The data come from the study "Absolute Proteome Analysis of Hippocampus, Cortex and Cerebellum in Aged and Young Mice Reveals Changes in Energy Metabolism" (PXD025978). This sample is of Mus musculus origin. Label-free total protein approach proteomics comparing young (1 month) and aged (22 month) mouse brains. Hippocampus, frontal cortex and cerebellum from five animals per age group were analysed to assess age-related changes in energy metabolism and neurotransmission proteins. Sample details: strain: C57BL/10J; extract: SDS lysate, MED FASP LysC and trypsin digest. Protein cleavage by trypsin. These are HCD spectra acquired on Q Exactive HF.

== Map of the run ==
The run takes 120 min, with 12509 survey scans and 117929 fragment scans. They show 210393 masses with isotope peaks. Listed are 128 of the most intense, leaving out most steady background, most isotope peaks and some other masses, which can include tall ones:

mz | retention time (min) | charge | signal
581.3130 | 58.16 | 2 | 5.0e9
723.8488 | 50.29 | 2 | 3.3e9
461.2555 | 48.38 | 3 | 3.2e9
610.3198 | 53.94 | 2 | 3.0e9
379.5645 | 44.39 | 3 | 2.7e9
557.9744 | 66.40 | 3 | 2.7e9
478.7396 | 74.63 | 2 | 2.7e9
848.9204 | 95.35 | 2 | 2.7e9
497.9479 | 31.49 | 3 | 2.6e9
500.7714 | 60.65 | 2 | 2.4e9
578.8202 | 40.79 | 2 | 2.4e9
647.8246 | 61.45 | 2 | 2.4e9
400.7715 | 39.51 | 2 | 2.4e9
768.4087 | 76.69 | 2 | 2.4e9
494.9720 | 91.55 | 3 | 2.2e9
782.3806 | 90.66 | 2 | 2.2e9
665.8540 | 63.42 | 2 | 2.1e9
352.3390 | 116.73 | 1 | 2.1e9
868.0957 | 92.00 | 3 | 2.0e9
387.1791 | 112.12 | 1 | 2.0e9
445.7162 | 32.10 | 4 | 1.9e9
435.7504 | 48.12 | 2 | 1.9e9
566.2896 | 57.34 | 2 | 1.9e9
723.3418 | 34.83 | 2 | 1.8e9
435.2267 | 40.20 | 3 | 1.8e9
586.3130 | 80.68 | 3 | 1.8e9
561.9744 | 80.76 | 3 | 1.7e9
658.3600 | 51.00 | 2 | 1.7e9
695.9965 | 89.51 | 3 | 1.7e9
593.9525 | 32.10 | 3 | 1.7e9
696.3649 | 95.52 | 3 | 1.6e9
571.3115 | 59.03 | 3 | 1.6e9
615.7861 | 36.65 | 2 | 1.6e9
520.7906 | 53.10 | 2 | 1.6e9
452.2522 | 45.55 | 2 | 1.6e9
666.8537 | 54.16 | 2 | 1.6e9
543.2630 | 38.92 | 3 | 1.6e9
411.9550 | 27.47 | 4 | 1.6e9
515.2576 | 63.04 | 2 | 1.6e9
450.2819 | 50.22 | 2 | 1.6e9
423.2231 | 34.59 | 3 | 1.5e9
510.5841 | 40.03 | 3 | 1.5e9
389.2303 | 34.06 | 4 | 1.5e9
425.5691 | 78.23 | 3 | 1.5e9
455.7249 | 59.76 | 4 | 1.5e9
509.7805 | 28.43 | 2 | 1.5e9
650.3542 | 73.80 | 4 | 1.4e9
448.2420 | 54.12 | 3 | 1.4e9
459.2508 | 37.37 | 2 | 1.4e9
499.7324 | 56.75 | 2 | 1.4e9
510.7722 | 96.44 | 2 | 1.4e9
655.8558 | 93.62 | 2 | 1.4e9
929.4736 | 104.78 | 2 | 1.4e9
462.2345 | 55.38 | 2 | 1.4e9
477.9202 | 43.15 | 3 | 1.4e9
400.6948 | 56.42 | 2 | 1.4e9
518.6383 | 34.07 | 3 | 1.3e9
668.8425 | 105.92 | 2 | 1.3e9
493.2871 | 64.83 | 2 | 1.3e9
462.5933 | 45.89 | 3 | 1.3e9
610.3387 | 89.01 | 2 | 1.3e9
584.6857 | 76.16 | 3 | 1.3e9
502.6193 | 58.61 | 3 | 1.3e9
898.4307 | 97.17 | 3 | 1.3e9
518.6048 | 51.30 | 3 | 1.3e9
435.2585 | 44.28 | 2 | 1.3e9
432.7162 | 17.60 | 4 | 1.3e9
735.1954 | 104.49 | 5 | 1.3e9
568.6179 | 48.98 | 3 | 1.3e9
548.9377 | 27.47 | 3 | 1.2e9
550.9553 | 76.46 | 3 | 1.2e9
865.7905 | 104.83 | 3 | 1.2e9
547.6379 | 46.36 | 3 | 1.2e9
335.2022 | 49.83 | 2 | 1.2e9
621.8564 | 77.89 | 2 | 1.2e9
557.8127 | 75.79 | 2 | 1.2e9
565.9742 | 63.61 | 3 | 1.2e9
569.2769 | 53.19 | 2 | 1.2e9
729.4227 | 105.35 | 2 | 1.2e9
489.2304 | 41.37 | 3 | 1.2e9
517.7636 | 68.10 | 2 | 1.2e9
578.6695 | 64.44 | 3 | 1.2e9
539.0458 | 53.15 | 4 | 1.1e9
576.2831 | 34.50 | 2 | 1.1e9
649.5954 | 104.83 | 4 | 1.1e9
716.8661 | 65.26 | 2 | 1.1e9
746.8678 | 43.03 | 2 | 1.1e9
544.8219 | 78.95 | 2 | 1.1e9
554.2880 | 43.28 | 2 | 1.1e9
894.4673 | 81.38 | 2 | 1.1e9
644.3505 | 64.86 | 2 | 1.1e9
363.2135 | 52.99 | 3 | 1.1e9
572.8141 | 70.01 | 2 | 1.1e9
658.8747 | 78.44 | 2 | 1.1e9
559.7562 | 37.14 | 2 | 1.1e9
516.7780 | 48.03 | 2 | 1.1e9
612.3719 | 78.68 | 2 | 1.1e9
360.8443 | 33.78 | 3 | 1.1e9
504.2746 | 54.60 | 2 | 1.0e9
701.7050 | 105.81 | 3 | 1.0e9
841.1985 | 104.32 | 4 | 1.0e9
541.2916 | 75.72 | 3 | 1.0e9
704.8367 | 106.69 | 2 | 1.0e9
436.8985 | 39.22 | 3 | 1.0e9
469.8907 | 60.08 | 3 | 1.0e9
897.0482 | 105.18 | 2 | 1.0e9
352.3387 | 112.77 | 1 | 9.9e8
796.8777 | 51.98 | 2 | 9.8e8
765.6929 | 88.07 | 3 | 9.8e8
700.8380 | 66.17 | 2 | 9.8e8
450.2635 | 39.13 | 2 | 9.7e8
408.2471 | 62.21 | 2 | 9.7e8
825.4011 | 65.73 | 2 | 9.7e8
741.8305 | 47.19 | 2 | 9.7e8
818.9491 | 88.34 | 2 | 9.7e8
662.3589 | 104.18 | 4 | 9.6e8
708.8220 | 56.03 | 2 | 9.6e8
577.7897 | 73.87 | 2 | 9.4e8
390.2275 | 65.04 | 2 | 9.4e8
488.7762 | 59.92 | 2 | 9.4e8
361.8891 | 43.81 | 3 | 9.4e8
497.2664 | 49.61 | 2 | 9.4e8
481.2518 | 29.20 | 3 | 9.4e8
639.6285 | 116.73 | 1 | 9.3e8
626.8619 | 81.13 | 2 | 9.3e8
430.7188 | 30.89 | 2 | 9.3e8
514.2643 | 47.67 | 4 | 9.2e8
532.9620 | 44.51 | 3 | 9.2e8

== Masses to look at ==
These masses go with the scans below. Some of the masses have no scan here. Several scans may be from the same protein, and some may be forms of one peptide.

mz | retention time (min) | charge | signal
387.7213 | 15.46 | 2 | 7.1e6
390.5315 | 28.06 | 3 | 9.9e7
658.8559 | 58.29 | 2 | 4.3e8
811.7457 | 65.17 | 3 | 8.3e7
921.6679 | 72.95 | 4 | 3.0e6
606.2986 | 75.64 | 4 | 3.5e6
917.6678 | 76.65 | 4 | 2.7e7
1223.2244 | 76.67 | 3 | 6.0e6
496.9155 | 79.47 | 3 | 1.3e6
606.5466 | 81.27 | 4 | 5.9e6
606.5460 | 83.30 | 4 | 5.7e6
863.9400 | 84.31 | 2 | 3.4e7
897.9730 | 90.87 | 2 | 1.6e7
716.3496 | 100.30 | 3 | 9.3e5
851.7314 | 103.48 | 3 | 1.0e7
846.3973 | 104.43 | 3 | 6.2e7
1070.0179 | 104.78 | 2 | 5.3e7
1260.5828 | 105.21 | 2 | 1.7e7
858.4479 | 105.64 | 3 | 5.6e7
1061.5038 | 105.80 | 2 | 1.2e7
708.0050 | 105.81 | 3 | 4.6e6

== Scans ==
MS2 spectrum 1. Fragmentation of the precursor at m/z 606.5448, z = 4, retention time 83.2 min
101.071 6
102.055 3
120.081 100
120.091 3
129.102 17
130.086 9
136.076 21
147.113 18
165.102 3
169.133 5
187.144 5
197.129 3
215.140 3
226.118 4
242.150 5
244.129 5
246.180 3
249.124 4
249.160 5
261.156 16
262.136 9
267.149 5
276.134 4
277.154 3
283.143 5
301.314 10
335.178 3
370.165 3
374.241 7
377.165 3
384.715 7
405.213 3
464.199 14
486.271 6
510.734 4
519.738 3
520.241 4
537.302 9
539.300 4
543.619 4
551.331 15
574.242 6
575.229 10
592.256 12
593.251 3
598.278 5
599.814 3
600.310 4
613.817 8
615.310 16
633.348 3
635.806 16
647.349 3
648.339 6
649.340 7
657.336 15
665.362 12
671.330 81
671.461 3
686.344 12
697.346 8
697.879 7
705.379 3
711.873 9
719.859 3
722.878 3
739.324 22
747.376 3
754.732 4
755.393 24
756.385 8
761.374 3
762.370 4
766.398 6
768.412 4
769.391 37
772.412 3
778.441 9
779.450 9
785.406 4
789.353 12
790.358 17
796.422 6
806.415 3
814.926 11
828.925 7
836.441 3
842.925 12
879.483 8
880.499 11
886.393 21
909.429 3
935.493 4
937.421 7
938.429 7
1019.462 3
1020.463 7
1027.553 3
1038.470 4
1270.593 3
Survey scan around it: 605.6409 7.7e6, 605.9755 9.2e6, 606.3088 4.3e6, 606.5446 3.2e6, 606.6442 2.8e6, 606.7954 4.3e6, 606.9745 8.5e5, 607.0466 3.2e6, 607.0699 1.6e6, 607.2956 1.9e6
Fragment assignments:
* 147.113 = y1
* 262.136 = y2
* 377.165 = y3
* 464.199 = y4
* 592.256 = y5
* 739.324 = y6
* 370.165 = y6^2+
* 886.393 = y7
* 635.806 = b11^2+
* 671.330 = b12^2+
* 719.859 = b13^2+
* 769.391 = b14^2+
* 842.925 = b15^2+
* 129.102 = y1-H2O
* 130.086 = y1-NH3
* 244.129 = y2-H2O
* 574.242 = y5-H2O
* 575.229 = y5-NH3
* 169.133 = internal PV-CO
* 197.129 = internal PV
* 276.134 = internal FQ
* 101.071 = Q immonium
* 102.055 = E immonium
* 120.081 = F immonium
Suggested sequence: N(deam)ERVSEGPRPFAPVFFQSDDK - 90%
Protein: Microtubule-associated protein 2 (Map2, P20357)

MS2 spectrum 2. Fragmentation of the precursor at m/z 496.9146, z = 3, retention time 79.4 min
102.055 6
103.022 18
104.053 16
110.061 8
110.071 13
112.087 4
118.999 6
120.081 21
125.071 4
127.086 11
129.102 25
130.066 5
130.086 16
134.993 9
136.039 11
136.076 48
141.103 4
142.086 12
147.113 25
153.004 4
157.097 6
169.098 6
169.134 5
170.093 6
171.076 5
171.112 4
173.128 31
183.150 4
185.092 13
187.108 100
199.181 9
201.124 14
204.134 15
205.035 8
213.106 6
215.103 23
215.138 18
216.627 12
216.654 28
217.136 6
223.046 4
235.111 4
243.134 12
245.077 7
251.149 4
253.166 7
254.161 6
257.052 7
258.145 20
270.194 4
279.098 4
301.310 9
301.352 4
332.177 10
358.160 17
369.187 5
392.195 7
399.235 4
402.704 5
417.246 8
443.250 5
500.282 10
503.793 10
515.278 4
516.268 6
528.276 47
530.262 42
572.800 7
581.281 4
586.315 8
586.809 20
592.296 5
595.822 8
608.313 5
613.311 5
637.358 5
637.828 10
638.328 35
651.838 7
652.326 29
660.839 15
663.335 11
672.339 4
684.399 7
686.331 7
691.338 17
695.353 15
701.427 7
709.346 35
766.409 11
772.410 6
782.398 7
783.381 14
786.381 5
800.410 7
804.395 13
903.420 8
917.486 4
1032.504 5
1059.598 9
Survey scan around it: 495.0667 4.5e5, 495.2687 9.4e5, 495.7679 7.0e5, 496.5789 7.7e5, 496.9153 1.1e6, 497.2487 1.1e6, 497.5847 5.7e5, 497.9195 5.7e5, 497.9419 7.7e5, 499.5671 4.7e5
Fragment assignments:
* 147.113 = y1
* 204.134 = y2
* 804.395 = y6
* 402.704 = y6^2+
* 917.486 = y7
* 1032.504 = y8
* 581.281 = y9^2+
* 637.828 = y10^2+
* 215.103 = b2
* 782.398 = b7
* 129.102 = y1-H2O
* 130.086 = y1-NH3
* 187.108 = a2
* 102.055 = E immonium
* 112.087 = R-NH3 immonium
Suggested sequence: DVLEDIPRW(diox)EGK - 70%
Protein: Microtubule-associated protein 2 (Map2, P20357), if the peptide is right

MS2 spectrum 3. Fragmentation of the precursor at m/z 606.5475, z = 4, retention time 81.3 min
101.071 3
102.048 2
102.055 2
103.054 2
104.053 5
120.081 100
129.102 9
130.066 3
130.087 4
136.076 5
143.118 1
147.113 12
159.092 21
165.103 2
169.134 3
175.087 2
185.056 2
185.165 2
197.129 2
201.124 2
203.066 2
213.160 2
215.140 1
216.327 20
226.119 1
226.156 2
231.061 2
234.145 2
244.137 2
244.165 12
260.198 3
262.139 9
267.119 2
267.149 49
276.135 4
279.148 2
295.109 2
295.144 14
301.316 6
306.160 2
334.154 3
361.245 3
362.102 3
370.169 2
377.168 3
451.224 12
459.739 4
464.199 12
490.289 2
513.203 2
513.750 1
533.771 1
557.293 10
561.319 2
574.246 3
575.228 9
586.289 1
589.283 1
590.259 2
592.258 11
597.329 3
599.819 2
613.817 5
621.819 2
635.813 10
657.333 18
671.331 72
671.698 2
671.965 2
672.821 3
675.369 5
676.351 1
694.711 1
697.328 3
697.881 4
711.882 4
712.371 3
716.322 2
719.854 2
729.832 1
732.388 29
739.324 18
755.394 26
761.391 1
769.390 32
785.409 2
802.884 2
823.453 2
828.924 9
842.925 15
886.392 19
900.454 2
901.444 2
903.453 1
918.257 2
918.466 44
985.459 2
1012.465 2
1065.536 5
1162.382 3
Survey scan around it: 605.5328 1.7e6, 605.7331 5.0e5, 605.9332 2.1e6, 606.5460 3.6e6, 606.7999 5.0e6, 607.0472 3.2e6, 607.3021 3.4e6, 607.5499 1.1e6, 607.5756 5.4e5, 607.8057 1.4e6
Same precursor as scan 1, but 2 min earlier. Shared peaks include that scan's y1, y2, y3, y4, y5, y6, y6^2+ and y7.
Fragment assignments:
* 147.113 = y1
* 262.139 = y2
* 377.168 = y3
* 464.199 = y4
* 592.258 = y5
* 739.324 = y6
* 370.169 = y6^2+
* 886.392 = y7
* 985.459 = y8
* 716.322 = b6
* 513.750 = b9^2+
* 635.813 = b11^2+
* 671.331 = b12^2+
* 719.854 = b13^2+
* 769.390 = b14^2+
* 842.925 = b15^2+
* 129.102 = y1-H2O
* 130.087 = y1-NH3
* 574.246 = y5-H2O
* 575.228 = y5-NH3
* 169.134 = internal PV-CO
* 185.056 = internal SD-H2O
* 197.129 = internal PV
* 203.066 = internal SD
* 231.061 = internal DD
* 267.149 = internal FF-CO
* 276.135 = internal FQ
* 295.144 = internal FF
* 101.071 = Q immonium
* 102.055 = E immonium
* 120.081 = F immonium
Suggested sequence: N(deam)ERVSEGPRPFAPVFFQSDDK - 90%
Protein: Microtubule-associated protein 2 (Map2, P20357)

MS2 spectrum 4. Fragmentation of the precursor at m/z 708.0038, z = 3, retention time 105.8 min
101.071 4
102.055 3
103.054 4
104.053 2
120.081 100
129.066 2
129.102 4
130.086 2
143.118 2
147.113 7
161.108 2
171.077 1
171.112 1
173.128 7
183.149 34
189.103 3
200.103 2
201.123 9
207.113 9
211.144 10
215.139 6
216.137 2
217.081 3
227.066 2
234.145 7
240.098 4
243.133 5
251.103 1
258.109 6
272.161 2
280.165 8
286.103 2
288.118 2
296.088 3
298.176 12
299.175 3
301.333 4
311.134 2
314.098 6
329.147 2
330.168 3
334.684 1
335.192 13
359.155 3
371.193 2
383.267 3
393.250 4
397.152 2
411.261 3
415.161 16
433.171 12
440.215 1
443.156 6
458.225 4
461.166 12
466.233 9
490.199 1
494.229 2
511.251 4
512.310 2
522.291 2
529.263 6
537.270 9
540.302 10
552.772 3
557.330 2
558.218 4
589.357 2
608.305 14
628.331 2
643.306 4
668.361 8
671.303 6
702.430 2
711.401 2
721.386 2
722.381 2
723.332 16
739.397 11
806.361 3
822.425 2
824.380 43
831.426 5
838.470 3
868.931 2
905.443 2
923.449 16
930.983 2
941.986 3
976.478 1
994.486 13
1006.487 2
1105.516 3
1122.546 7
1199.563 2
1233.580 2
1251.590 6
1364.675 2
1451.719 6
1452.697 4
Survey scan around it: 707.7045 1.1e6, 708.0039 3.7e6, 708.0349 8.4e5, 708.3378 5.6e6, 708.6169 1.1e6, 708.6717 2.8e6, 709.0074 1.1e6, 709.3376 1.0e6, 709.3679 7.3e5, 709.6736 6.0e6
Fragment assignments:
* 147.113 = y1
* 234.145 = y2
* 335.192 = y3
* 466.233 = y4
* 537.270 = y5
* 608.305 = y6
* 723.332 = y7
* 824.380 = y8
* 923.449 = y9
* 994.486 = y10
* 1122.546 = y11
* 1251.590 = y12
* 1364.675 = y13
* 831.426 = y16^2+
* 227.066 = b2
* 314.098 = b3
* 461.166 = b4
* 558.218 = b5
* 671.303 = b6
* 1199.563 = b11
* 129.102 = y1-H2O
* 130.086 = y1-NH3
* 216.137 = y2-H2O
* 905.443 = y9-H2O
* 976.478 = y10-H2O
* 1105.516 = y11-NH3
* 552.772 = y11-H2O^2+
* 1233.580 = y12-H2O
* 822.425 = y16-H2O^2+
* 296.088 = b3-H2O
* 443.156 = b4-H2O
* 286.103 = a3
* 433.171 = a4
* 643.306 = a6
* 143.118 = internal AV-CO
* 171.112 = internal AV
* 173.128 = internal IS-CO
* 183.149 = internal PI-CO
* 200.103 = internal QA
* 201.123 = internal IS
* 211.144 = internal PI
* 215.139 = internal LE-CO
* 217.081 = internal TD
* 240.098 = internal EQ-H2O
* 243.133 = internal LE
* 258.109 = internal EQ
* 272.161 = internal AVT
* 280.165 = internal PIS-H2O
* 288.118 = internal TDA
* 298.176 = internal PIS
* 311.134 = internal EQA-H2O
* 329.147 = internal EQA
* 330.168 = internal SLE
* 359.155 = internal TDAA
* 371.193 = internal LEQ
* 411.261 = internal PISL
* 458.225 = internal SLEQ
* 540.302 = internal PISLE
* 668.361 = internal PISLEQ
* 101.071 = Q immonium
* 102.055 = E immonium
* 104.053 = M immonium
* 120.081 = F immonium
Suggested sequence: (pyro)-QDSFPISLEQAVTDAAMTSK - 99%
Protein: Microtubule-associated protein 2 (Map2, P20357)

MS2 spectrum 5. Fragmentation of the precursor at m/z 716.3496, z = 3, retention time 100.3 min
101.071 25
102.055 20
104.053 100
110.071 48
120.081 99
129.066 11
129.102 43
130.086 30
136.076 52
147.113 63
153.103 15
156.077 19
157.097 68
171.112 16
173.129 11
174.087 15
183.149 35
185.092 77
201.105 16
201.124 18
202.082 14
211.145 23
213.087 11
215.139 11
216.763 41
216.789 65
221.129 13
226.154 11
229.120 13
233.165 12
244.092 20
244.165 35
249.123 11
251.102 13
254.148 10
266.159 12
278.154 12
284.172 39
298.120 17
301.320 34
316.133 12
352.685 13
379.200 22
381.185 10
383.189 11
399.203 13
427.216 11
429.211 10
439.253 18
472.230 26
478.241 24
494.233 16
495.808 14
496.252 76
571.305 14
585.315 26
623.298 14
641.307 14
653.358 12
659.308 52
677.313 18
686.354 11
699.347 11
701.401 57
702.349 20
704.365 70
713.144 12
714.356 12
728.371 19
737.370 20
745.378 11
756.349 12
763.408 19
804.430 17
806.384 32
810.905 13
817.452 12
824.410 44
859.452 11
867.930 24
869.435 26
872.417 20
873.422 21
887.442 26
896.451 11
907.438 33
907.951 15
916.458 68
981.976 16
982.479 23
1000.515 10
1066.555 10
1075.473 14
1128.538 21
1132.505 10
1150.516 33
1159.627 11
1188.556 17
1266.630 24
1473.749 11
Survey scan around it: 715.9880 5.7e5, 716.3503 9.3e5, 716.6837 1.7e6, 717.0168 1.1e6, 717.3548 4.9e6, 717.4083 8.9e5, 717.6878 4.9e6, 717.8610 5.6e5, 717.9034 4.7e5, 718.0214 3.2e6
Fragment assignments:
* 147.113 = y1
* 278.154 = y2
* 379.200 = y3
* 494.233 = y4
* 704.365 = y6
* 352.685 = y6^2+
* 817.452 = y7
* 1266.630 = y12
* 702.349 = y13^2+
* 824.410 = y15^2+
* 867.930 = y16^2+
* 916.458 = y17^2+
* 981.976 = y18^2+
* 185.092 = b2
* 316.133 = b3
* 129.102 = y1-H2O
* 130.086 = y1-NH3
* 686.354 = y6-H2O
* 907.951 = y17-NH3^2+
* 298.120 = b3-H2O
* 157.097 = a2
* 202.082 = internal GGS
* 427.216 = internal PLDT
* 429.211 = internal PSPF
* 439.253 = internal LPLD
* 623.298 = internal PSPFHG
* 104.053 = M immonium
* 110.071 = H immonium
* 120.081 = F immonium
* 982.479 = y18^2+ M+1
Suggested sequence: SPMPSPFHGGSFTLPLDTMK - 99%
Protein: Microtubule-associated protein 2 (Map2, P20357)

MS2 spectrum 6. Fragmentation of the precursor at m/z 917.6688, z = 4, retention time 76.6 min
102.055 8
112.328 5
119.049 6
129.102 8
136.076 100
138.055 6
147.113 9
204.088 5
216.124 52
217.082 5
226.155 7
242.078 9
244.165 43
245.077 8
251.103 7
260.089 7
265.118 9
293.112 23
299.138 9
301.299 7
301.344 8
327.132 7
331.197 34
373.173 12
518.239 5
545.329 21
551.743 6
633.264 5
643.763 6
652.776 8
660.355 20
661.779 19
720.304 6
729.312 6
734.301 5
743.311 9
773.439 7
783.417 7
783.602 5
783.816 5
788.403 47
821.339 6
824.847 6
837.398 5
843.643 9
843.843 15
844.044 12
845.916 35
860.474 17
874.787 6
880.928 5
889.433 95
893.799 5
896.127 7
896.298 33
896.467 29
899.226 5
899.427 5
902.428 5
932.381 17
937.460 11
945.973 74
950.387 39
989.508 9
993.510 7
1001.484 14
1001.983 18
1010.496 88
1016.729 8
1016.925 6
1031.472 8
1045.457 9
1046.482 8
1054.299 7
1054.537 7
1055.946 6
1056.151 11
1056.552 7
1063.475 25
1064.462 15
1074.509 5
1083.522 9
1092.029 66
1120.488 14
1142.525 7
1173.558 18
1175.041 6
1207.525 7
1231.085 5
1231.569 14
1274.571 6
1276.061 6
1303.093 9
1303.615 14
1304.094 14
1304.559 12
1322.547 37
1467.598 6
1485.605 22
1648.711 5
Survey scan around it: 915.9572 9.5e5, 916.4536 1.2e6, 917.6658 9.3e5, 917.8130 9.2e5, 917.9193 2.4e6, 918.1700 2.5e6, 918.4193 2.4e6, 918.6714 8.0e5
Fragment assignments:
* 147.113 = y1
* 244.165 = y2
* 331.197 = y3
* 545.329 = y5
* 660.355 = y6
* 773.439 = y7
* 860.474 = y8
* 989.508 = y9
* 788.403 = y15^2+
* 845.916 = y16^2+
* 889.433 = y17^2+
* 945.973 = y18^2+
* 1010.496 = y19^2+
* 1092.029 = y20^2+
* 1173.558 = y21^2+
* 1231.085 = y22^2+
* 1274.571 = y23^2+
* 1303.093 = y24^2+
* 245.077 = b2
* 633.264 = b5
* 720.304 = b6
* 821.339 = b7
* 950.387 = b8
* 1063.475 = b9
* 1120.488 = b10
* 1207.525 = b11
* 1322.547 = b12
* 661.779 = b12^2+
* 1485.605 = b13
* 743.311 = b13^2+
* 824.847 = b14^2+
* 1276.061 = b23^2+
* 129.102 = y1-H2O
* 226.155 = y2-H2O
* 837.398 = y16-NH3^2+
* 880.928 = y17-NH3^2+
* 937.460 = y18-NH3^2+
* 1001.484 = y19-H2O^2+
* 1001.983 = y19-NH3^2+
* 1083.522 = y20-NH3^2+
* 932.381 = b8-H2O
* 1045.457 = b9-H2O
* 551.743 = b10-H2O^2+
* 1304.559 = b12-H2O
* 652.776 = b12-H2O^2+
* 1467.598 = b13-H2O
* 734.301 = b13-H2O^2+
* 102.055 = a1
* 217.082 = a2
* 242.078 = internal GSD-H2O
* 260.089 = internal GSD
* 265.118 = internal YE-CO
* 293.112 = internal YE
* 299.138 = internal YY-CO
* 327.132 = internal YY
* 373.173 = internal LGSD
* 136.076 = Y immonium
Suggested sequence: EDMTRSTELGSDYYELSDSRGSAQESLDTISPK - 99%
Protein: Microtubule-associated protein 2 (Map2, P20357)

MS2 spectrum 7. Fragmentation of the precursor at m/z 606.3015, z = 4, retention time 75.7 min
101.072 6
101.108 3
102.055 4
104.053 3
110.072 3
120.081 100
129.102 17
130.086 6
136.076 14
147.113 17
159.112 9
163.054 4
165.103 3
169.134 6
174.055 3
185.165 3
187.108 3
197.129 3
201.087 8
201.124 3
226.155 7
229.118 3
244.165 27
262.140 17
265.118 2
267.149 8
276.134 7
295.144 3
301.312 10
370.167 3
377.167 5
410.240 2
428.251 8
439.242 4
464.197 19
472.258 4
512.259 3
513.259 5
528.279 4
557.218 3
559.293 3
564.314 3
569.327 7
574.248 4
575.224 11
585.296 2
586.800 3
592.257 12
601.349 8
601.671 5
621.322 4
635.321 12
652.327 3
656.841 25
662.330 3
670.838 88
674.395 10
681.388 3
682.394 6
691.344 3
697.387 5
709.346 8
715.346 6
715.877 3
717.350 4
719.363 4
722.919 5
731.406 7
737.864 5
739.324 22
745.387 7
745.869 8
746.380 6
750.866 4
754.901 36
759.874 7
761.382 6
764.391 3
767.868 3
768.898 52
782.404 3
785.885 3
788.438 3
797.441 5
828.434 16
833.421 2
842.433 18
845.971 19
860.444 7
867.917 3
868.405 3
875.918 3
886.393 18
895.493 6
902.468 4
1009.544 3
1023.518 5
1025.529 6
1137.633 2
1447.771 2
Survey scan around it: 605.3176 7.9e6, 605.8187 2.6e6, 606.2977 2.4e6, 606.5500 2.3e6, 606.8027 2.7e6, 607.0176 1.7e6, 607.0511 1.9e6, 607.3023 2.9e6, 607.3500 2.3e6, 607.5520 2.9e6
Compared with scan 1, this peptide measures about 0.97 Da lighter. The peaks in common include that scan's y1, y2, y3, y4, y5, y6, y6^2+ and y7. Shifted by that mass, divided by the ion's charge: that scan's b11^2+ to 635.321, b12^2+ to 670.838, b13^2+ to 719.363, b14^2+ to 768.898, b15^2+ to 842.433.
Fragment assignments:
* 147.113 = y1
* 262.140 = y2
* 377.167 = y3
* 464.197 = y4
* 592.257 = y5
* 739.324 = y6
* 370.167 = y6^2+
* 886.393 = y7
* 513.259 = b9^2+
* 635.321 = b11^2+
* 670.838 = b12^2+
* 719.363 = b13^2+
* 768.898 = b14^2+
* 842.433 = b15^2+
* 1023.518 = b18^2+
* 129.102 = y1-H2O
* 130.086 = y1-NH3
* 574.248 = y5-H2O
* 662.330 = b12-NH3^2+
* 833.421 = b15-H2O^2+
* 159.112 = internal VS-CO
* 169.134 = internal PV-CO
* 187.108 = internal VS
* 197.129 = internal PV
* 267.149 = internal FF-CO
* 276.134 = internal FQ
* 295.144 = internal FF
* 101.072 = Q immonium
* 101.108 = K immonium
* 102.055 = E immonium
* 120.081 = F immonium
Suggested sequence: NERVSEGPRPFAPVFFQSDDK - 99%
Protein: Microtubule-associated protein 2 (Map2, P20357)

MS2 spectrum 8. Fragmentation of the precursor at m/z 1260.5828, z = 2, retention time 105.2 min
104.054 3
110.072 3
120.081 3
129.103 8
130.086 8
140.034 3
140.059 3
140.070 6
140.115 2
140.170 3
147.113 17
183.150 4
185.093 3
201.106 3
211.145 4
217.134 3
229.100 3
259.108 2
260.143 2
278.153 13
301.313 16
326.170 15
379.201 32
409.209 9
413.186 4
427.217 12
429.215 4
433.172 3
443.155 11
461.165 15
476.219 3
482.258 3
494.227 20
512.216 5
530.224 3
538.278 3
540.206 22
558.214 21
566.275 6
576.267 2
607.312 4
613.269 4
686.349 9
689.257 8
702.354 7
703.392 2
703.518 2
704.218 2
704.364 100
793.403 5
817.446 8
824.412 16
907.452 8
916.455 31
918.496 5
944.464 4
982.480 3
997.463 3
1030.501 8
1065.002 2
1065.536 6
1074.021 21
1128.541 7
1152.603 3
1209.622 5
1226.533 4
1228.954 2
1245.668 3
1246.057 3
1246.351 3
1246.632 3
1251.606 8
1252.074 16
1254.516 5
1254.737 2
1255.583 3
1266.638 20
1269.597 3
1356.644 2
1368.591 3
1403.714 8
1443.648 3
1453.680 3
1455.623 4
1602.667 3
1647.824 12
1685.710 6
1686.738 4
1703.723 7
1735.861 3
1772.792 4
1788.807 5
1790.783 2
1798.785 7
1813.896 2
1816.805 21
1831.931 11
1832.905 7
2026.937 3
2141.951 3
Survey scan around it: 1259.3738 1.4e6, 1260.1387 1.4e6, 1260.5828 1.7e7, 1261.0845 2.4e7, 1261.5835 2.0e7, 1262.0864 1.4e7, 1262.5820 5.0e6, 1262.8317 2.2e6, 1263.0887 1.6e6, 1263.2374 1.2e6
Compared with scan 5, the neutral mass is about 373.12 Da heavier. Recurring here: scan 5's y3, y4, y6, y7, y12, y13^2+, y15^2+ and y17^2+. Moved by the same mass: that scan's b2 to 558.214 (b5 here), b3 to 689.257 (b6 here).
Fragment assignments:
* 147.113 = y1
* 278.153 = y2
* 379.201 = y3
* 494.227 = y4
* 607.312 = y5
* 704.364 = y6
* 817.446 = y7
* 918.496 = y8
* 1152.603 = y10
* 1209.622 = y11
* 1266.638 = y12
* 1403.714 = y13
* 702.354 = y13^2+
* 1647.824 = y15
* 824.412 = y15^2+
* 1831.931 = y17
* 916.455 = y17^2+
* 1030.501 = y19^2+
* 1074.021 = y20^2+
* 259.108 = b2
* 461.165 = b4
* 558.214 = b5
* 689.257 = b6
* 1254.516 = b11
* 1368.591 = b13
* 1455.623 = b14
* 1602.667 = b15
* 1703.723 = b16
* 1816.805 = b17
* 2026.937 = b19
* 2141.951 = b20
* 129.103 = y1-H2O
* 130.086 = y1-NH3
* 260.143 = y2-H2O
* 476.219 = y4-H2O
* 686.349 = y6-H2O
* 1813.896 = y17-H2O
* 907.452 = y17-H2O^2+
* 1065.002 = y20-H2O^2+
* 443.155 = b4-H2O
* 540.206 = b5-H2O
* 1685.710 = b16-H2O
* 1798.785 = b17-H2O
* 433.172 = a4
* 530.224 = a5
* 1226.533 = a11
* 1788.807 = a17
* 1252.074 = precursor-NH3^2+
* 183.150 = internal LP-CO
* 185.093 = internal SP
* 201.106 = internal PM-CO
* 211.145 = internal LP
* 229.100 = internal PM
* 326.170 = internal PLD
* 413.186 = internal SPMP
* 427.217 = internal PLDT
* 429.215 = internal PSPF
* 566.275 = internal PSPFH
* 104.054 = M immonium
* 110.072 = H immonium
* 120.081 = F immonium
Suggested sequence: (pyro)-QFDSPMPSPFHGGSFTLPLDTMK - 99%
Protein: Microtubule-associated protein 2 (Map2, P20357)

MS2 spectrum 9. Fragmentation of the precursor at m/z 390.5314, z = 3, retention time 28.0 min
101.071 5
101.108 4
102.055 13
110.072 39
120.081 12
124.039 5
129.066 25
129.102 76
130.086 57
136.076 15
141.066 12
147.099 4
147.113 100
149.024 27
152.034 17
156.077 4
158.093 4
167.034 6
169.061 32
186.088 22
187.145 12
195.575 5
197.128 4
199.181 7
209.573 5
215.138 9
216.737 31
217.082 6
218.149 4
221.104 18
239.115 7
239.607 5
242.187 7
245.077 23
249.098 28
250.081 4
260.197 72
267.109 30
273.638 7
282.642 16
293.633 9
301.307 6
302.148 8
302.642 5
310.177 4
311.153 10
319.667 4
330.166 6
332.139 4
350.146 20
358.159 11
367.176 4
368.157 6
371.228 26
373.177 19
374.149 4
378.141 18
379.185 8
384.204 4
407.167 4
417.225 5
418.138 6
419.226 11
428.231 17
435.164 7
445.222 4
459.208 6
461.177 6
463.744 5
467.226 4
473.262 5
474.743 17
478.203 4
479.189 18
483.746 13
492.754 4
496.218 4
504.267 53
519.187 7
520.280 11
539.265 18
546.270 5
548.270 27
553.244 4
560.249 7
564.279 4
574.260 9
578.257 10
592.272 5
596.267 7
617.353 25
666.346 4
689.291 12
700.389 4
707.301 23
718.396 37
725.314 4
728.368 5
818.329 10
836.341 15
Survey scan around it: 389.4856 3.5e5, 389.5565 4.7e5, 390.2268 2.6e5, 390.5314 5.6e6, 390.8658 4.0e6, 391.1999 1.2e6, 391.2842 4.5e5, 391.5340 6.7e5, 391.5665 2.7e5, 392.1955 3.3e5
Fragment assignments:
* 147.113 = y1
* 260.197 = y2
* 504.267 = y4
* 617.353 = y5
* 718.396 = y6
* 428.231 = y7^2+
* 492.754 = y8^2+
* 186.088 = b2
* 129.102 = y1-H2O
* 130.086 = y1-NH3
* 242.187 = y2-H2O
* 371.228 = y3-H2O
* 700.389 = y6-H2O
* 419.226 = y7-H2O^2+
* 483.746 = y8-H2O^2+
* 548.270 = y9-NH3^2+
* 169.061 = b2-NH3
* 435.164 = b4-NH3
* 158.093 = a2
* 330.166 = internal TID
* 350.146 = internal EHT-H2O
* 358.159 = internal IDE
* 368.157 = internal EHT
* 459.208 = internal TIDE
* 467.226 = internal HTID
* 496.218 = internal QEHT
* 101.071 = Q immonium
* 101.108 = K immonium
* 102.055 = E immonium
* 110.072 = H immonium
Suggested sequence: GQEHTIDELK - 99%
Protein: Microtubule-associated protein 2 (Map2, P20357)

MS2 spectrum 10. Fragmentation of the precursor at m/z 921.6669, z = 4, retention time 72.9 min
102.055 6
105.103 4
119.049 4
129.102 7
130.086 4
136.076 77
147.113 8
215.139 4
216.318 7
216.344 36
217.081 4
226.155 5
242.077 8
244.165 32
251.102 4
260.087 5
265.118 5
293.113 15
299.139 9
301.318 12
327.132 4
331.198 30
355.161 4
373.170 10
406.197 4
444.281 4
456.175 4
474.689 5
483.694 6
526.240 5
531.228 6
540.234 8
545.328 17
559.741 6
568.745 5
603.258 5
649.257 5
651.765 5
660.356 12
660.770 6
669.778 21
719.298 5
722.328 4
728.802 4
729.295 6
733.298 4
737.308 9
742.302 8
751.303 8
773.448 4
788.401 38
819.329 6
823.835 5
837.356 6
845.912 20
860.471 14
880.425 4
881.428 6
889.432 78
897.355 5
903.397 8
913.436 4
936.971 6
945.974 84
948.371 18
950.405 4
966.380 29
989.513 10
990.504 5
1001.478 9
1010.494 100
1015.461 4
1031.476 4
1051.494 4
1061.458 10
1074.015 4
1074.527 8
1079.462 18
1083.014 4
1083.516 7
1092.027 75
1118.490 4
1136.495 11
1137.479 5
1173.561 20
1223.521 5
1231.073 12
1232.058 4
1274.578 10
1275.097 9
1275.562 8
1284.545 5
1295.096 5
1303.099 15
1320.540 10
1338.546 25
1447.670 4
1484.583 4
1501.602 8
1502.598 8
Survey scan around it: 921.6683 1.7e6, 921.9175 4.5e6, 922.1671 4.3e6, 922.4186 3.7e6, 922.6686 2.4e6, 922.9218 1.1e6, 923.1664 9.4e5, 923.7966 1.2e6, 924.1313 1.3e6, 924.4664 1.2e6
Relative to scan 6, this peptide measures about 15.99 Da heavier. The peaks in common include scan 6's y17^2+, y18^2+, y19^2+, y20^2+, y21^2+, y22^2+, y23^2+ and y24^2+. Moved by the same mass: that scan's b5 to 649.257, b8 to 966.380, b9 to 1079.462, b10 to 1136.495, b11 to 1223.521.
Fragment assignments:
* 147.113 = y1
* 244.165 = y2
* 331.198 = y3
* 444.281 = y4
* 545.328 = y5
* 660.356 = y6
* 773.448 = y7
* 860.471 = y8
* 989.513 = y9
* 788.401 = y15^2+
* 845.912 = y16^2+
* 889.432 = y17^2+
* 945.974 = y18^2+
* 1010.494 = y19^2+
* 1092.027 = y20^2+
* 1173.561 = y21^2+
* 1231.073 = y22^2+
* 1274.578 = y23^2+
* 1303.099 = y24^2+
* 649.257 = b5
* 966.380 = b8
* 483.694 = b8^2+
* 1079.462 = b9
* 540.234 = b9^2+
* 1136.495 = b10
* 568.745 = b10^2+
* 1223.521 = b11
* 1338.546 = b12
* 669.778 = b12^2+
* 1501.602 = b13
* 751.303 = b13^2+
* 897.355 = b15^2+
* 1118.490 = b30^3+
* 129.102 = y1-H2O
* 130.086 = y1-NH3
* 226.155 = y2-H2O
* 880.425 = y17-H2O^2+
* 936.971 = y18-H2O^2+
* 1001.478 = y19-H2O^2+
* 1083.014 = y20-H2O^2+
* 1083.516 = y20-NH3^2+
* 819.329 = b7-H2O
* 948.371 = b8-H2O
* 474.689 = b8-H2O^2+
* 1015.461 = b9-CH4SO
* 1061.458 = b9-H2O
* 531.228 = b9-H2O^2+
* 559.741 = b10-H2O^2+
* 603.258 = b11-H2O^2+
* 1320.540 = b12-H2O
* 660.770 = b12-H2O^2+
* 1484.583 = b13-NH3
* 742.302 = b13-H2O^2+
* 823.835 = b14-H2O^2+
* 102.055 = a1
* 217.081 = a2
* 215.139 = internal TI
* 242.077 = internal GSD-H2O
* 260.087 = internal GSD
* 265.118 = internal YE-CO
* 293.113 = internal YE
* 299.139 = internal YY-CO
* 327.132 = internal YY
* 373.170 = internal LGSD
* 406.197 = internal YEL
* 456.175 = internal YYE
* 136.076 = Y immonium
* 1502.598 = b13 M+1
Suggested sequence: EDM(ox)TRSTELGSDYYELSDSRGSAQESLDTISPK - 99%
Protein: Microtubule-associated protein 2 (Map2, P20357)

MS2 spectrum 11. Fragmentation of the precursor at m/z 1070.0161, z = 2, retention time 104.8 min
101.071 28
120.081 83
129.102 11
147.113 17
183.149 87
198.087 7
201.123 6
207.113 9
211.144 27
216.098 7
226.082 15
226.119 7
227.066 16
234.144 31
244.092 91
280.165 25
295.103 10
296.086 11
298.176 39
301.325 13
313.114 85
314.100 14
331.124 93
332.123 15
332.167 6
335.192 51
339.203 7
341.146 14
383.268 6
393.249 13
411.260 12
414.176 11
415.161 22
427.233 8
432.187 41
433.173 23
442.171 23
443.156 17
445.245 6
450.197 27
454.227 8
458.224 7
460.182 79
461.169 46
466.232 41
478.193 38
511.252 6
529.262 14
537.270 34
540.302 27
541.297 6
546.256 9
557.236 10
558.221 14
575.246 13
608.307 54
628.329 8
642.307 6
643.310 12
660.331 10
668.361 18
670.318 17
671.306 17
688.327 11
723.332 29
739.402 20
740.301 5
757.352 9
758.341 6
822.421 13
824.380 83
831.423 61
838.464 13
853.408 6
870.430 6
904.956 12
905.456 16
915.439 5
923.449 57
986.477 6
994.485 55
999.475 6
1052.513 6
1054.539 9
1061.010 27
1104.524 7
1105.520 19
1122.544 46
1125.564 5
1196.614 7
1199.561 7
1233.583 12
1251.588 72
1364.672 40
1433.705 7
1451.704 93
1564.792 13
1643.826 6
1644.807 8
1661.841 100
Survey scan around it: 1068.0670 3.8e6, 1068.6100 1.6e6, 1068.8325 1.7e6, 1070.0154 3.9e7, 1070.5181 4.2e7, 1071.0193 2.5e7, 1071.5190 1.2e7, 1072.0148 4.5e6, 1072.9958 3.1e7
Compared with scan 4, the neutral mass is about 17.03 Da heavier. Shared peaks include scan 4's y7, y8, y9, y10, y11, y12, y13 and y16^2+. Moved by the same mass: that scan's b2 to 244.092, b3 to 331.124, b4 to 478.193, b5 to 575.246, b6 to 688.327.
Fragment assignments:
* 147.113 = y1
* 234.144 = y2
* 335.192 = y3
* 466.232 = y4
* 537.270 = y5
* 608.307 = y6
* 723.332 = y7
* 824.380 = y8
* 923.449 = y9
* 994.485 = y10
* 1122.544 = y11
* 1251.588 = y12
* 1364.672 = y13
* 1451.704 = y14
* 1564.792 = y15
* 1661.841 = y16
* 831.423 = y16^2+
* 904.956 = y17^2+
* 244.092 = b2
* 331.124 = b3
* 478.193 = b4
* 575.246 = b5
* 688.327 = b6
* 129.102 = y1-H2O
* 1105.520 = y11-NH3
* 1233.583 = y12-H2O
* 1433.705 = y14-H2O
* 1643.826 = y16-H2O
* 1644.807 = y16-NH3
* 822.421 = y16-H2O^2+
* 226.082 = b2-H2O
* 227.066 = b2-NH3
* 313.114 = b3-H2O
* 314.100 = b3-NH3
* 460.182 = b4-H2O
* 461.169 = b4-NH3
* 557.236 = b5-H2O
* 558.221 = b5-NH3
* 670.318 = b6-H2O
* 671.306 = b6-NH3
* 757.352 = b7-H2O
* 758.341 = b7-NH3
* 870.430 = b8-H2O
* 999.475 = b9-H2O
* 1199.561 = b11-NH3
* 101.071 = a1
* 216.098 = a2
* 450.197 = a4
* 660.331 = a6
* 1061.010 = precursor-H2O^2+
* 183.149 = internal PI-CO
* 201.123 = internal IS
* 211.144 = internal PI
* 280.165 = internal PIS-H2O
* 298.176 = internal PIS
* 411.260 = internal PISL
* 445.245 = internal SFPI
* 458.224 = internal SLEQ
* 540.302 = internal PISLE
* 668.361 = internal PISLEQ
* 120.081 = F immonium
* 905.456 = y17^2+ M+1
Suggested sequence: QDSFPISLEQAVTDAAMTSK - 99%
Protein: Microtubule-associated protein 2 (Map2, P20357)

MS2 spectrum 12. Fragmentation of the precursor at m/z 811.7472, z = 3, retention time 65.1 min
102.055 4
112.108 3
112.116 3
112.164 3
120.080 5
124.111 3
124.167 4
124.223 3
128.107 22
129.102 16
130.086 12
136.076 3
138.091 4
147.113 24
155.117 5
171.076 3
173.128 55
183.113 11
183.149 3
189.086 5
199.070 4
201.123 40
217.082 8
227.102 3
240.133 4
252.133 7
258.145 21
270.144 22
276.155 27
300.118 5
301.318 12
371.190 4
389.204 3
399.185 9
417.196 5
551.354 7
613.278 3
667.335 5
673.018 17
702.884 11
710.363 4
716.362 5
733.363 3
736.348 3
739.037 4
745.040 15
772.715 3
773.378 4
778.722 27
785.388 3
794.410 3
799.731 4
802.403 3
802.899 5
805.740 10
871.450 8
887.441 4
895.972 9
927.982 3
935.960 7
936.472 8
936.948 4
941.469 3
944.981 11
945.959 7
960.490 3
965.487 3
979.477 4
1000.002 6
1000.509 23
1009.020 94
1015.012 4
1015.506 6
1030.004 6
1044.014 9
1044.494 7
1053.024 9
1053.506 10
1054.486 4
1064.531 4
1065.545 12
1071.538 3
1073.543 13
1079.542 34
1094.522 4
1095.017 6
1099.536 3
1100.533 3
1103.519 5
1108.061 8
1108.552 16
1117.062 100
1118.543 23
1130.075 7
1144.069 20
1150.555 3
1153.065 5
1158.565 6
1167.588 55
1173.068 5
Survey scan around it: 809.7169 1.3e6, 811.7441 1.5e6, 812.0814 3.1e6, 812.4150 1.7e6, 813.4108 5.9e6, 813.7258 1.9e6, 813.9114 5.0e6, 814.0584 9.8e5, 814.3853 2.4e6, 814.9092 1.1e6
Fragment assignments:
* 147.113 = y1
* 276.155 = y2
* 702.884 = y11^2+
* 895.972 = y15^2+
* 960.490 = y16^2+
* 1009.020 = y17^2+
* 1073.543 = y18^2+
* 1117.062 = y19^2+
* 745.040 = y19^3+
* 1167.588 = y20^2+
* 778.722 = y20^3+
* 201.123 = b2
* 417.196 = b4
* 1015.012 = b18^2+
* 1079.542 = b19^2+
* 1144.069 = b20^2+
* 129.102 = y1-H2O
* 130.086 = y1-NH3
* 258.145 = y2-H2O
* 802.403 = y13-NH3^2+
* 1000.509 = y17-NH3^2+
* 1064.531 = y18-H2O^2+
* 1108.061 = y19-H2O^2+
* 1108.552 = y19-NH3^2+
* 183.113 = b2-H2O
* 270.144 = b3-H2O
* 399.185 = b4-H2O
* 173.128 = a2
* 389.204 = a4
* 805.740 = precursor-H2O^3+
* 171.076 = internal TS-H2O
* 189.086 = internal TS
* 199.070 = internal SE-H2O
* 217.082 = internal SE
* 227.102 = internal EP
* 371.190 = internal EIQ
* 102.055 = E immonium
* 120.080 = F immonium
* 802.899 = y13-NH3^2+ M+1
* 1015.506 = b18^2+ M+1
Suggested sequence: VTSEPEAVSERREIQGLFEEK - 99%
Protein: Microtubule-associated protein 2 (Map2, P20357)

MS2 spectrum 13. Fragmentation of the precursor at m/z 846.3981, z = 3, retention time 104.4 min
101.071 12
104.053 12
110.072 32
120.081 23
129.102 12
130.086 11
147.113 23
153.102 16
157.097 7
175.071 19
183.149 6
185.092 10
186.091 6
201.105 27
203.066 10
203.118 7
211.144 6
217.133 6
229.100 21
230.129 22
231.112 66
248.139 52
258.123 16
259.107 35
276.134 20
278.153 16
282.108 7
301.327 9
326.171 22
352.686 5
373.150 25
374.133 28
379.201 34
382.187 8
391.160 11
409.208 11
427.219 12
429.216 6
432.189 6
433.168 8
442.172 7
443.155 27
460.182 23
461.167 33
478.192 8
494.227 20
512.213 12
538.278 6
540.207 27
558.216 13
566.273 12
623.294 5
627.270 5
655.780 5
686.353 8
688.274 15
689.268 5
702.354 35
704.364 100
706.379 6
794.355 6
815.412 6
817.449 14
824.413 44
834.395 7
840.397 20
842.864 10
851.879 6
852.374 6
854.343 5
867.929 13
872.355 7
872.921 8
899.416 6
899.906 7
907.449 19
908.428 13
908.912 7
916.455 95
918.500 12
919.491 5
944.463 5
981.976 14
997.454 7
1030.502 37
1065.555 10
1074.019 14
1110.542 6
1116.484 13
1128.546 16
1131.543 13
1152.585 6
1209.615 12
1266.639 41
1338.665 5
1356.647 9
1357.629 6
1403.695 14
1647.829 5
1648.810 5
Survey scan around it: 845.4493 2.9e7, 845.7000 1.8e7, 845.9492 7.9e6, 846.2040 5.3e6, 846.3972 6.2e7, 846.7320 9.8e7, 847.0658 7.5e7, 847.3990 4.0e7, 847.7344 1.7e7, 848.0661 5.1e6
Compared with scan 8, this peptide measures about 17.02 Da heavier. Recurring here: scan 8's y12, y13, y13^2+, y15, y15^2+, y17^2+, y19^2+ and y20^2+. Moved by the same mass: that scan's b2 to 276.134, b4 to 478.192.
Fragment assignments:
* 147.113 = y1
* 278.153 = y2
* 379.201 = y3
* 494.227 = y4
* 704.364 = y6
* 352.686 = y6^2+
* 817.449 = y7
* 918.500 = y8
* 1065.555 = y9
* 1209.615 = y11
* 1266.639 = y12
* 1403.695 = y13
* 702.354 = y13^2+
* 1647.829 = y15
* 824.413 = y15^2+
* 867.929 = y16^2+
* 916.455 = y17^2+
* 981.976 = y18^2+
* 1030.502 = y19^2+
* 1074.019 = y20^2+
* 276.134 = b2
* 391.160 = b3
* 478.192 = b4
* 129.102 = y1-H2O
* 130.086 = y1-NH3
* 686.353 = y6-H2O
* 815.412 = y15-H2O^2+
* 907.449 = y17-H2O^2+
* 258.123 = b2-H2O
* 259.107 = b2-NH3
* 373.150 = b3-H2O
* 374.133 = b3-NH3
* 460.182 = b4-H2O
* 461.167 = b4-NH3
* 558.216 = b5-NH3
* 688.274 = b6-H2O
* 872.355 = b8-H2O
* 1116.484 = b10-H2O
* 627.270 = b11-H2O^2+
* 655.780 = b12-H2O^2+
* 101.071 = a1
* 248.139 = a2
* 840.397 = precursor-H2O^3+
* 157.097 = internal SP-CO
* 175.071 = internal DS-CO
* 183.149 = internal LP-CO
* 185.092 = internal SP
* 201.105 = internal PM-CO
* 203.066 = internal DS
* 211.144 = internal LP
* 229.100 = internal PM
* 326.171 = internal PLD
* 382.187 = internal PFH
* 427.219 = internal PLDT
* 429.216 = internal PSPF
* 566.273 = internal PSPFH
* 623.294 = internal PSPFHG
* 104.053 = M immonium
* 110.072 = H immonium
* 120.081 = F immonium
Suggested sequence: QFDSPMPSPFHGGSFTLPLDTMK - 99%
Protein: Microtubule-associated protein 2 (Map2, P20357)

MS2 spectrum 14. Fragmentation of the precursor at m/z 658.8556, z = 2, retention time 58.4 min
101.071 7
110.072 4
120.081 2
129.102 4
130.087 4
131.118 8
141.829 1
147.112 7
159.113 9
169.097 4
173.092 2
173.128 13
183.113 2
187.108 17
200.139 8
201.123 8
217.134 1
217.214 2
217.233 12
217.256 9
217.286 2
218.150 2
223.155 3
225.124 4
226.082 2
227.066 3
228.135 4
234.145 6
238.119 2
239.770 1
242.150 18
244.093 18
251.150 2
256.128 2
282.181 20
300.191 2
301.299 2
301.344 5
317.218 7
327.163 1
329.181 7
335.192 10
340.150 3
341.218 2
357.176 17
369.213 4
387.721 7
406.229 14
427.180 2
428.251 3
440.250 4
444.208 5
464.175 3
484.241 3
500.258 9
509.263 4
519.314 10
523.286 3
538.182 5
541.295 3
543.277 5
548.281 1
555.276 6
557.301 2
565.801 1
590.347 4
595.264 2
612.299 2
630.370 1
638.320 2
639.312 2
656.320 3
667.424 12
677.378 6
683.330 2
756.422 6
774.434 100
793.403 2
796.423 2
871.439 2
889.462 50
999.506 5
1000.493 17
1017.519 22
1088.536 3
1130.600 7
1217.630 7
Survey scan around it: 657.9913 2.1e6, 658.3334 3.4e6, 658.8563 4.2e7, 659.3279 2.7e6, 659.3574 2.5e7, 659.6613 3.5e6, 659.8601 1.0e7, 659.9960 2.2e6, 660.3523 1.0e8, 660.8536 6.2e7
Fragment assignments:
* 147.112 = y1
* 234.145 = y2
* 335.192 = y3
* 406.229 = y4
* 519.314 = y5
* 590.347 = y6
* 677.378 = y7
* 774.434 = y8
* 387.721 = y8^2+
* 889.462 = y9
* 1017.519 = y10
* 509.263 = y10^2+
* 1130.600 = y11
* 565.801 = y11^2+
* 1217.630 = y12
* 187.108 = b2
* 300.191 = b3
* 428.251 = b4
* 543.277 = b5
* 129.102 = y1-H2O
* 130.087 = y1-NH3
* 756.422 = y8-H2O
* 999.506 = y10-H2O
* 1000.493 = y10-NH3
* 500.258 = y10-H2O^2+
* 169.097 = b2-H2O
* 282.181 = b3-H2O
* 159.113 = a2
* 173.092 = internal AT
* 173.128 = internal SL-CO
* 183.113 = internal SL-H2O
* 201.123 = internal SL
* 238.119 = internal PSA-H2O
* 242.150 = internal LQ
* 244.093 = internal QD
* 256.128 = internal PSA
* 329.181 = internal SLQ
* 357.176 = internal LQD
* 369.213 = internal PSAL
* 440.250 = internal PSALA
* 444.208 = internal SLQD
* 541.295 = internal PSALAT
* 101.071 = Q immonium
Suggested sequence: VSLQDPSALATSK - 99%
Protein: Microtubule-associated protein 2 (Map2, P20357)

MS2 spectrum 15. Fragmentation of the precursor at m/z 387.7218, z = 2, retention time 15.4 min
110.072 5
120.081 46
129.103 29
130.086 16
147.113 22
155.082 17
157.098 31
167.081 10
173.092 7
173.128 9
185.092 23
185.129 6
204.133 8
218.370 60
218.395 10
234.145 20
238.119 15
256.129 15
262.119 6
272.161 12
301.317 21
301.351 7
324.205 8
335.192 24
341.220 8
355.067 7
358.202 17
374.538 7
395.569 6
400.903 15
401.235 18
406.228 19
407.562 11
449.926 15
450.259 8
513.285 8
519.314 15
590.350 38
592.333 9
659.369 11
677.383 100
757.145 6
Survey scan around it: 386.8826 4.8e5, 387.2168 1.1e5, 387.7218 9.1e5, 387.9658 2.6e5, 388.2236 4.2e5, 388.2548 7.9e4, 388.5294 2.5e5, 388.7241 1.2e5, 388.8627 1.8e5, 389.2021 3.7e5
Compared with scan 14, this peptide measures about 542.27 Da lighter. The peaks in common include scan 14's y1, y2, y3, y4, y5, y6 and y7.
Fragment assignments:
* 147.113 = y1
* 234.145 = y2
* 335.192 = y3
* 406.228 = y4
* 519.314 = y5
* 590.350 = y6
* 677.383 = y7
* 185.092 = b2
* 256.129 = b3
* 129.103 = y1-H2O
* 130.086 = y1-NH3
* 659.369 = y7-H2O
* 167.081 = b2-H2O
* 238.119 = b3-H2O
* 157.098 = a2
* 155.082 = internal AT-H2O
* 173.092 = internal AT
* 185.129 = internal AL
* 272.161 = internal SAL
Suggested sequence: PSALATSK - 99%
Protein: Microtubule-associated protein 2 (Map2, P20357)

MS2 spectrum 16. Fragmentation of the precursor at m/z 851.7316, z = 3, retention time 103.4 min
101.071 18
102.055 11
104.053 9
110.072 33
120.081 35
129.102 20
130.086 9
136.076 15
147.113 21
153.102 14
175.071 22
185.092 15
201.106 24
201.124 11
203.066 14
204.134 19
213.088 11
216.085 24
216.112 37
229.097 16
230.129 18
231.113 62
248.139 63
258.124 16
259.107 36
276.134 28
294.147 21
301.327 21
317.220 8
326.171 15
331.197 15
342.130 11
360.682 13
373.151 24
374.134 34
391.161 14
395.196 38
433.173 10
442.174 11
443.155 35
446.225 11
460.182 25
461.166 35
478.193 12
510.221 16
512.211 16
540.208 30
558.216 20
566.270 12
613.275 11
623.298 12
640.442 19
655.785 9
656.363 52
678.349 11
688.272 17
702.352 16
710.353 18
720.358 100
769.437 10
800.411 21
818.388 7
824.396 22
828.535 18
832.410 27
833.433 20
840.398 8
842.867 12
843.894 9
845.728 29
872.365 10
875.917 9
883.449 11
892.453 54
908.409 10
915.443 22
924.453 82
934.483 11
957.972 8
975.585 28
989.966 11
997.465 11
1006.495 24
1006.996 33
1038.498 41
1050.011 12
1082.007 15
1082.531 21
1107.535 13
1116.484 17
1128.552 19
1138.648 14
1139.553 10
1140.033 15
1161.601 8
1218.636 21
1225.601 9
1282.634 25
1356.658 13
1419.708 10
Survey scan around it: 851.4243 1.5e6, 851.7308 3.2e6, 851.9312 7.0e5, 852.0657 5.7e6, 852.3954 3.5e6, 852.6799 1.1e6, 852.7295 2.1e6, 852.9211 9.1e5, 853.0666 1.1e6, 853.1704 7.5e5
Against scan 13, the neutral mass is about 16.00 Da heavier. The peaks in common include scan 13's b2, b3, b4 and y1. Shifted by that mass, divided by the ion's charge: scan 13's y2 to 294.147, y3 to 395.196, y4 to 510.221, y6 to 720.358, y6^2+ to 360.682.
Fragment assignments:
* 147.113 = y1
* 294.147 = y2
* 395.196 = y3
* 510.221 = y4
* 623.298 = y5
* 720.358 = y6
* 360.682 = y6^2+
* 833.433 = y7
* 934.483 = y8
* 1225.601 = y11
* 1282.634 = y12
* 1419.708 = y13
* 710.353 = y13^2+
* 832.410 = y15^2+
* 875.917 = y16^2+
* 924.453 = y17^2+
* 989.966 = y18^2+
* 1038.498 = y19^2+
* 1082.007 = y20^2+
* 276.134 = b2
* 391.161 = b3
* 478.193 = b4
* 129.102 = y1-H2O
* 130.086 = y1-NH3
* 331.197 = y3-CH4SO
* 446.225 = y4-CH4SO
* 656.363 = y6-CH4SO
* 702.352 = y6-H2O
* 1218.636 = y12-CH4SO
* 678.349 = y13-CH4SO^2+
* 800.411 = y15-CH4SO^2+
* 892.453 = y17-CH4SO^2+
* 915.443 = y17-H2O^2+
* 957.972 = y18-CH4SO^2+
* 1006.495 = y19-CH4SO^2+
* 1050.011 = y20-CH4SO^2+
* 258.124 = b2-H2O
* 259.107 = b2-NH3
* 373.151 = b3-H2O
* 374.134 = b3-NH3
* 460.182 = b4-H2O
* 461.166 = b4-NH3
* 558.216 = b5-NH3
* 688.272 = b6-H2O
* 872.365 = b8-H2O
* 1116.484 = b10-H2O
* 655.785 = b12-H2O^2+
* 908.409 = b17-H2O^2+
* 101.071 = a1
* 248.139 = a2
* 845.728 = precursor-H2O^3+
* 175.071 = internal DS-CO
* 185.092 = internal SP
* 203.066 = internal DS
* 326.171 = internal PLD
* 566.270 = internal PSPFH
* 104.053 = M immonium
* 110.072 = H immonium
* 120.081 = F immonium
* 1006.996 = y19-CH4SO^2+ M+1
Suggested sequence: QFDSPMPSPFHGGSFTLPLDTM(ox)K - 99%
Protein: Microtubule-associated protein 2 (Map2, P20357)

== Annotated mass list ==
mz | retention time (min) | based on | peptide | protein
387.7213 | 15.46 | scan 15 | PSALATSK | Map2
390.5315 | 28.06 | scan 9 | GQEHTIDELK | Map2
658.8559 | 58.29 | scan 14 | VSLQDPSALATSK | Map2
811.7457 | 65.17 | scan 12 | VTSEPEAVSERREIQGLFEEK | Map2
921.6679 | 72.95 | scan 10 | EDM(ox)TRSTELGSDYYELSDSRGSAQESLDTISPK | Map2
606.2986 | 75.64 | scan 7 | NERVSEGPRPFAPVFFQSDDK | Map2
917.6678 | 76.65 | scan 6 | EDMTRSTELGSDYYELSDSRGSAQESLDTISPK | Map2
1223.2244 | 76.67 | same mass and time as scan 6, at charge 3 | EDMTRSTELGSDYYELSDSRGSAQESLDTISPK | Map2
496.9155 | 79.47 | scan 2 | DVLEDIPRW(diox)EGK (uncertain) | Map2, if the peptide is right
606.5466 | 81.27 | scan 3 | N(deam)ERVSEGPRPFAPVFFQSDDK | Map2
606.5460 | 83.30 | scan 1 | N(deam)ERVSEGPRPFAPVFFQSDDK | Map2
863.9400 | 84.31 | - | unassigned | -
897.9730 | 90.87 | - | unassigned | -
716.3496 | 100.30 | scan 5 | SPMPSPFHGGSFTLPLDTMK | Map2
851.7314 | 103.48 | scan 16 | QFDSPMPSPFHGGSFTLPLDTM(ox)K | Map2
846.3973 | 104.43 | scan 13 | QFDSPMPSPFHGGSFTLPLDTMK | Map2
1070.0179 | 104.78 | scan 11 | QDSFPISLEQAVTDAAMTSK | Map2
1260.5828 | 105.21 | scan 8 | (pyro)-QFDSPMPSPFHGGSFTLPLDTMK | Map2
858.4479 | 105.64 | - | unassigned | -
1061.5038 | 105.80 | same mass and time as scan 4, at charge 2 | (pyro)-QDSFPISLEQAVTDAAMTSK | Map2
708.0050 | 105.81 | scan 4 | (pyro)-QDSFPISLEQAVTDAAMTSK | Map2

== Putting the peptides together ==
- Scans 1, 3, 4, 5, 6, 7, 8, 9, 10, 11, 12, 13, 14, 15 and 16: 9 peptides of Microtubule-associated protein 2 (Map2, P20357). These scans cover residues 306-362, 484-513, 518-538 and 578-610 of its 1828 residues. Scan 2 may belong here too.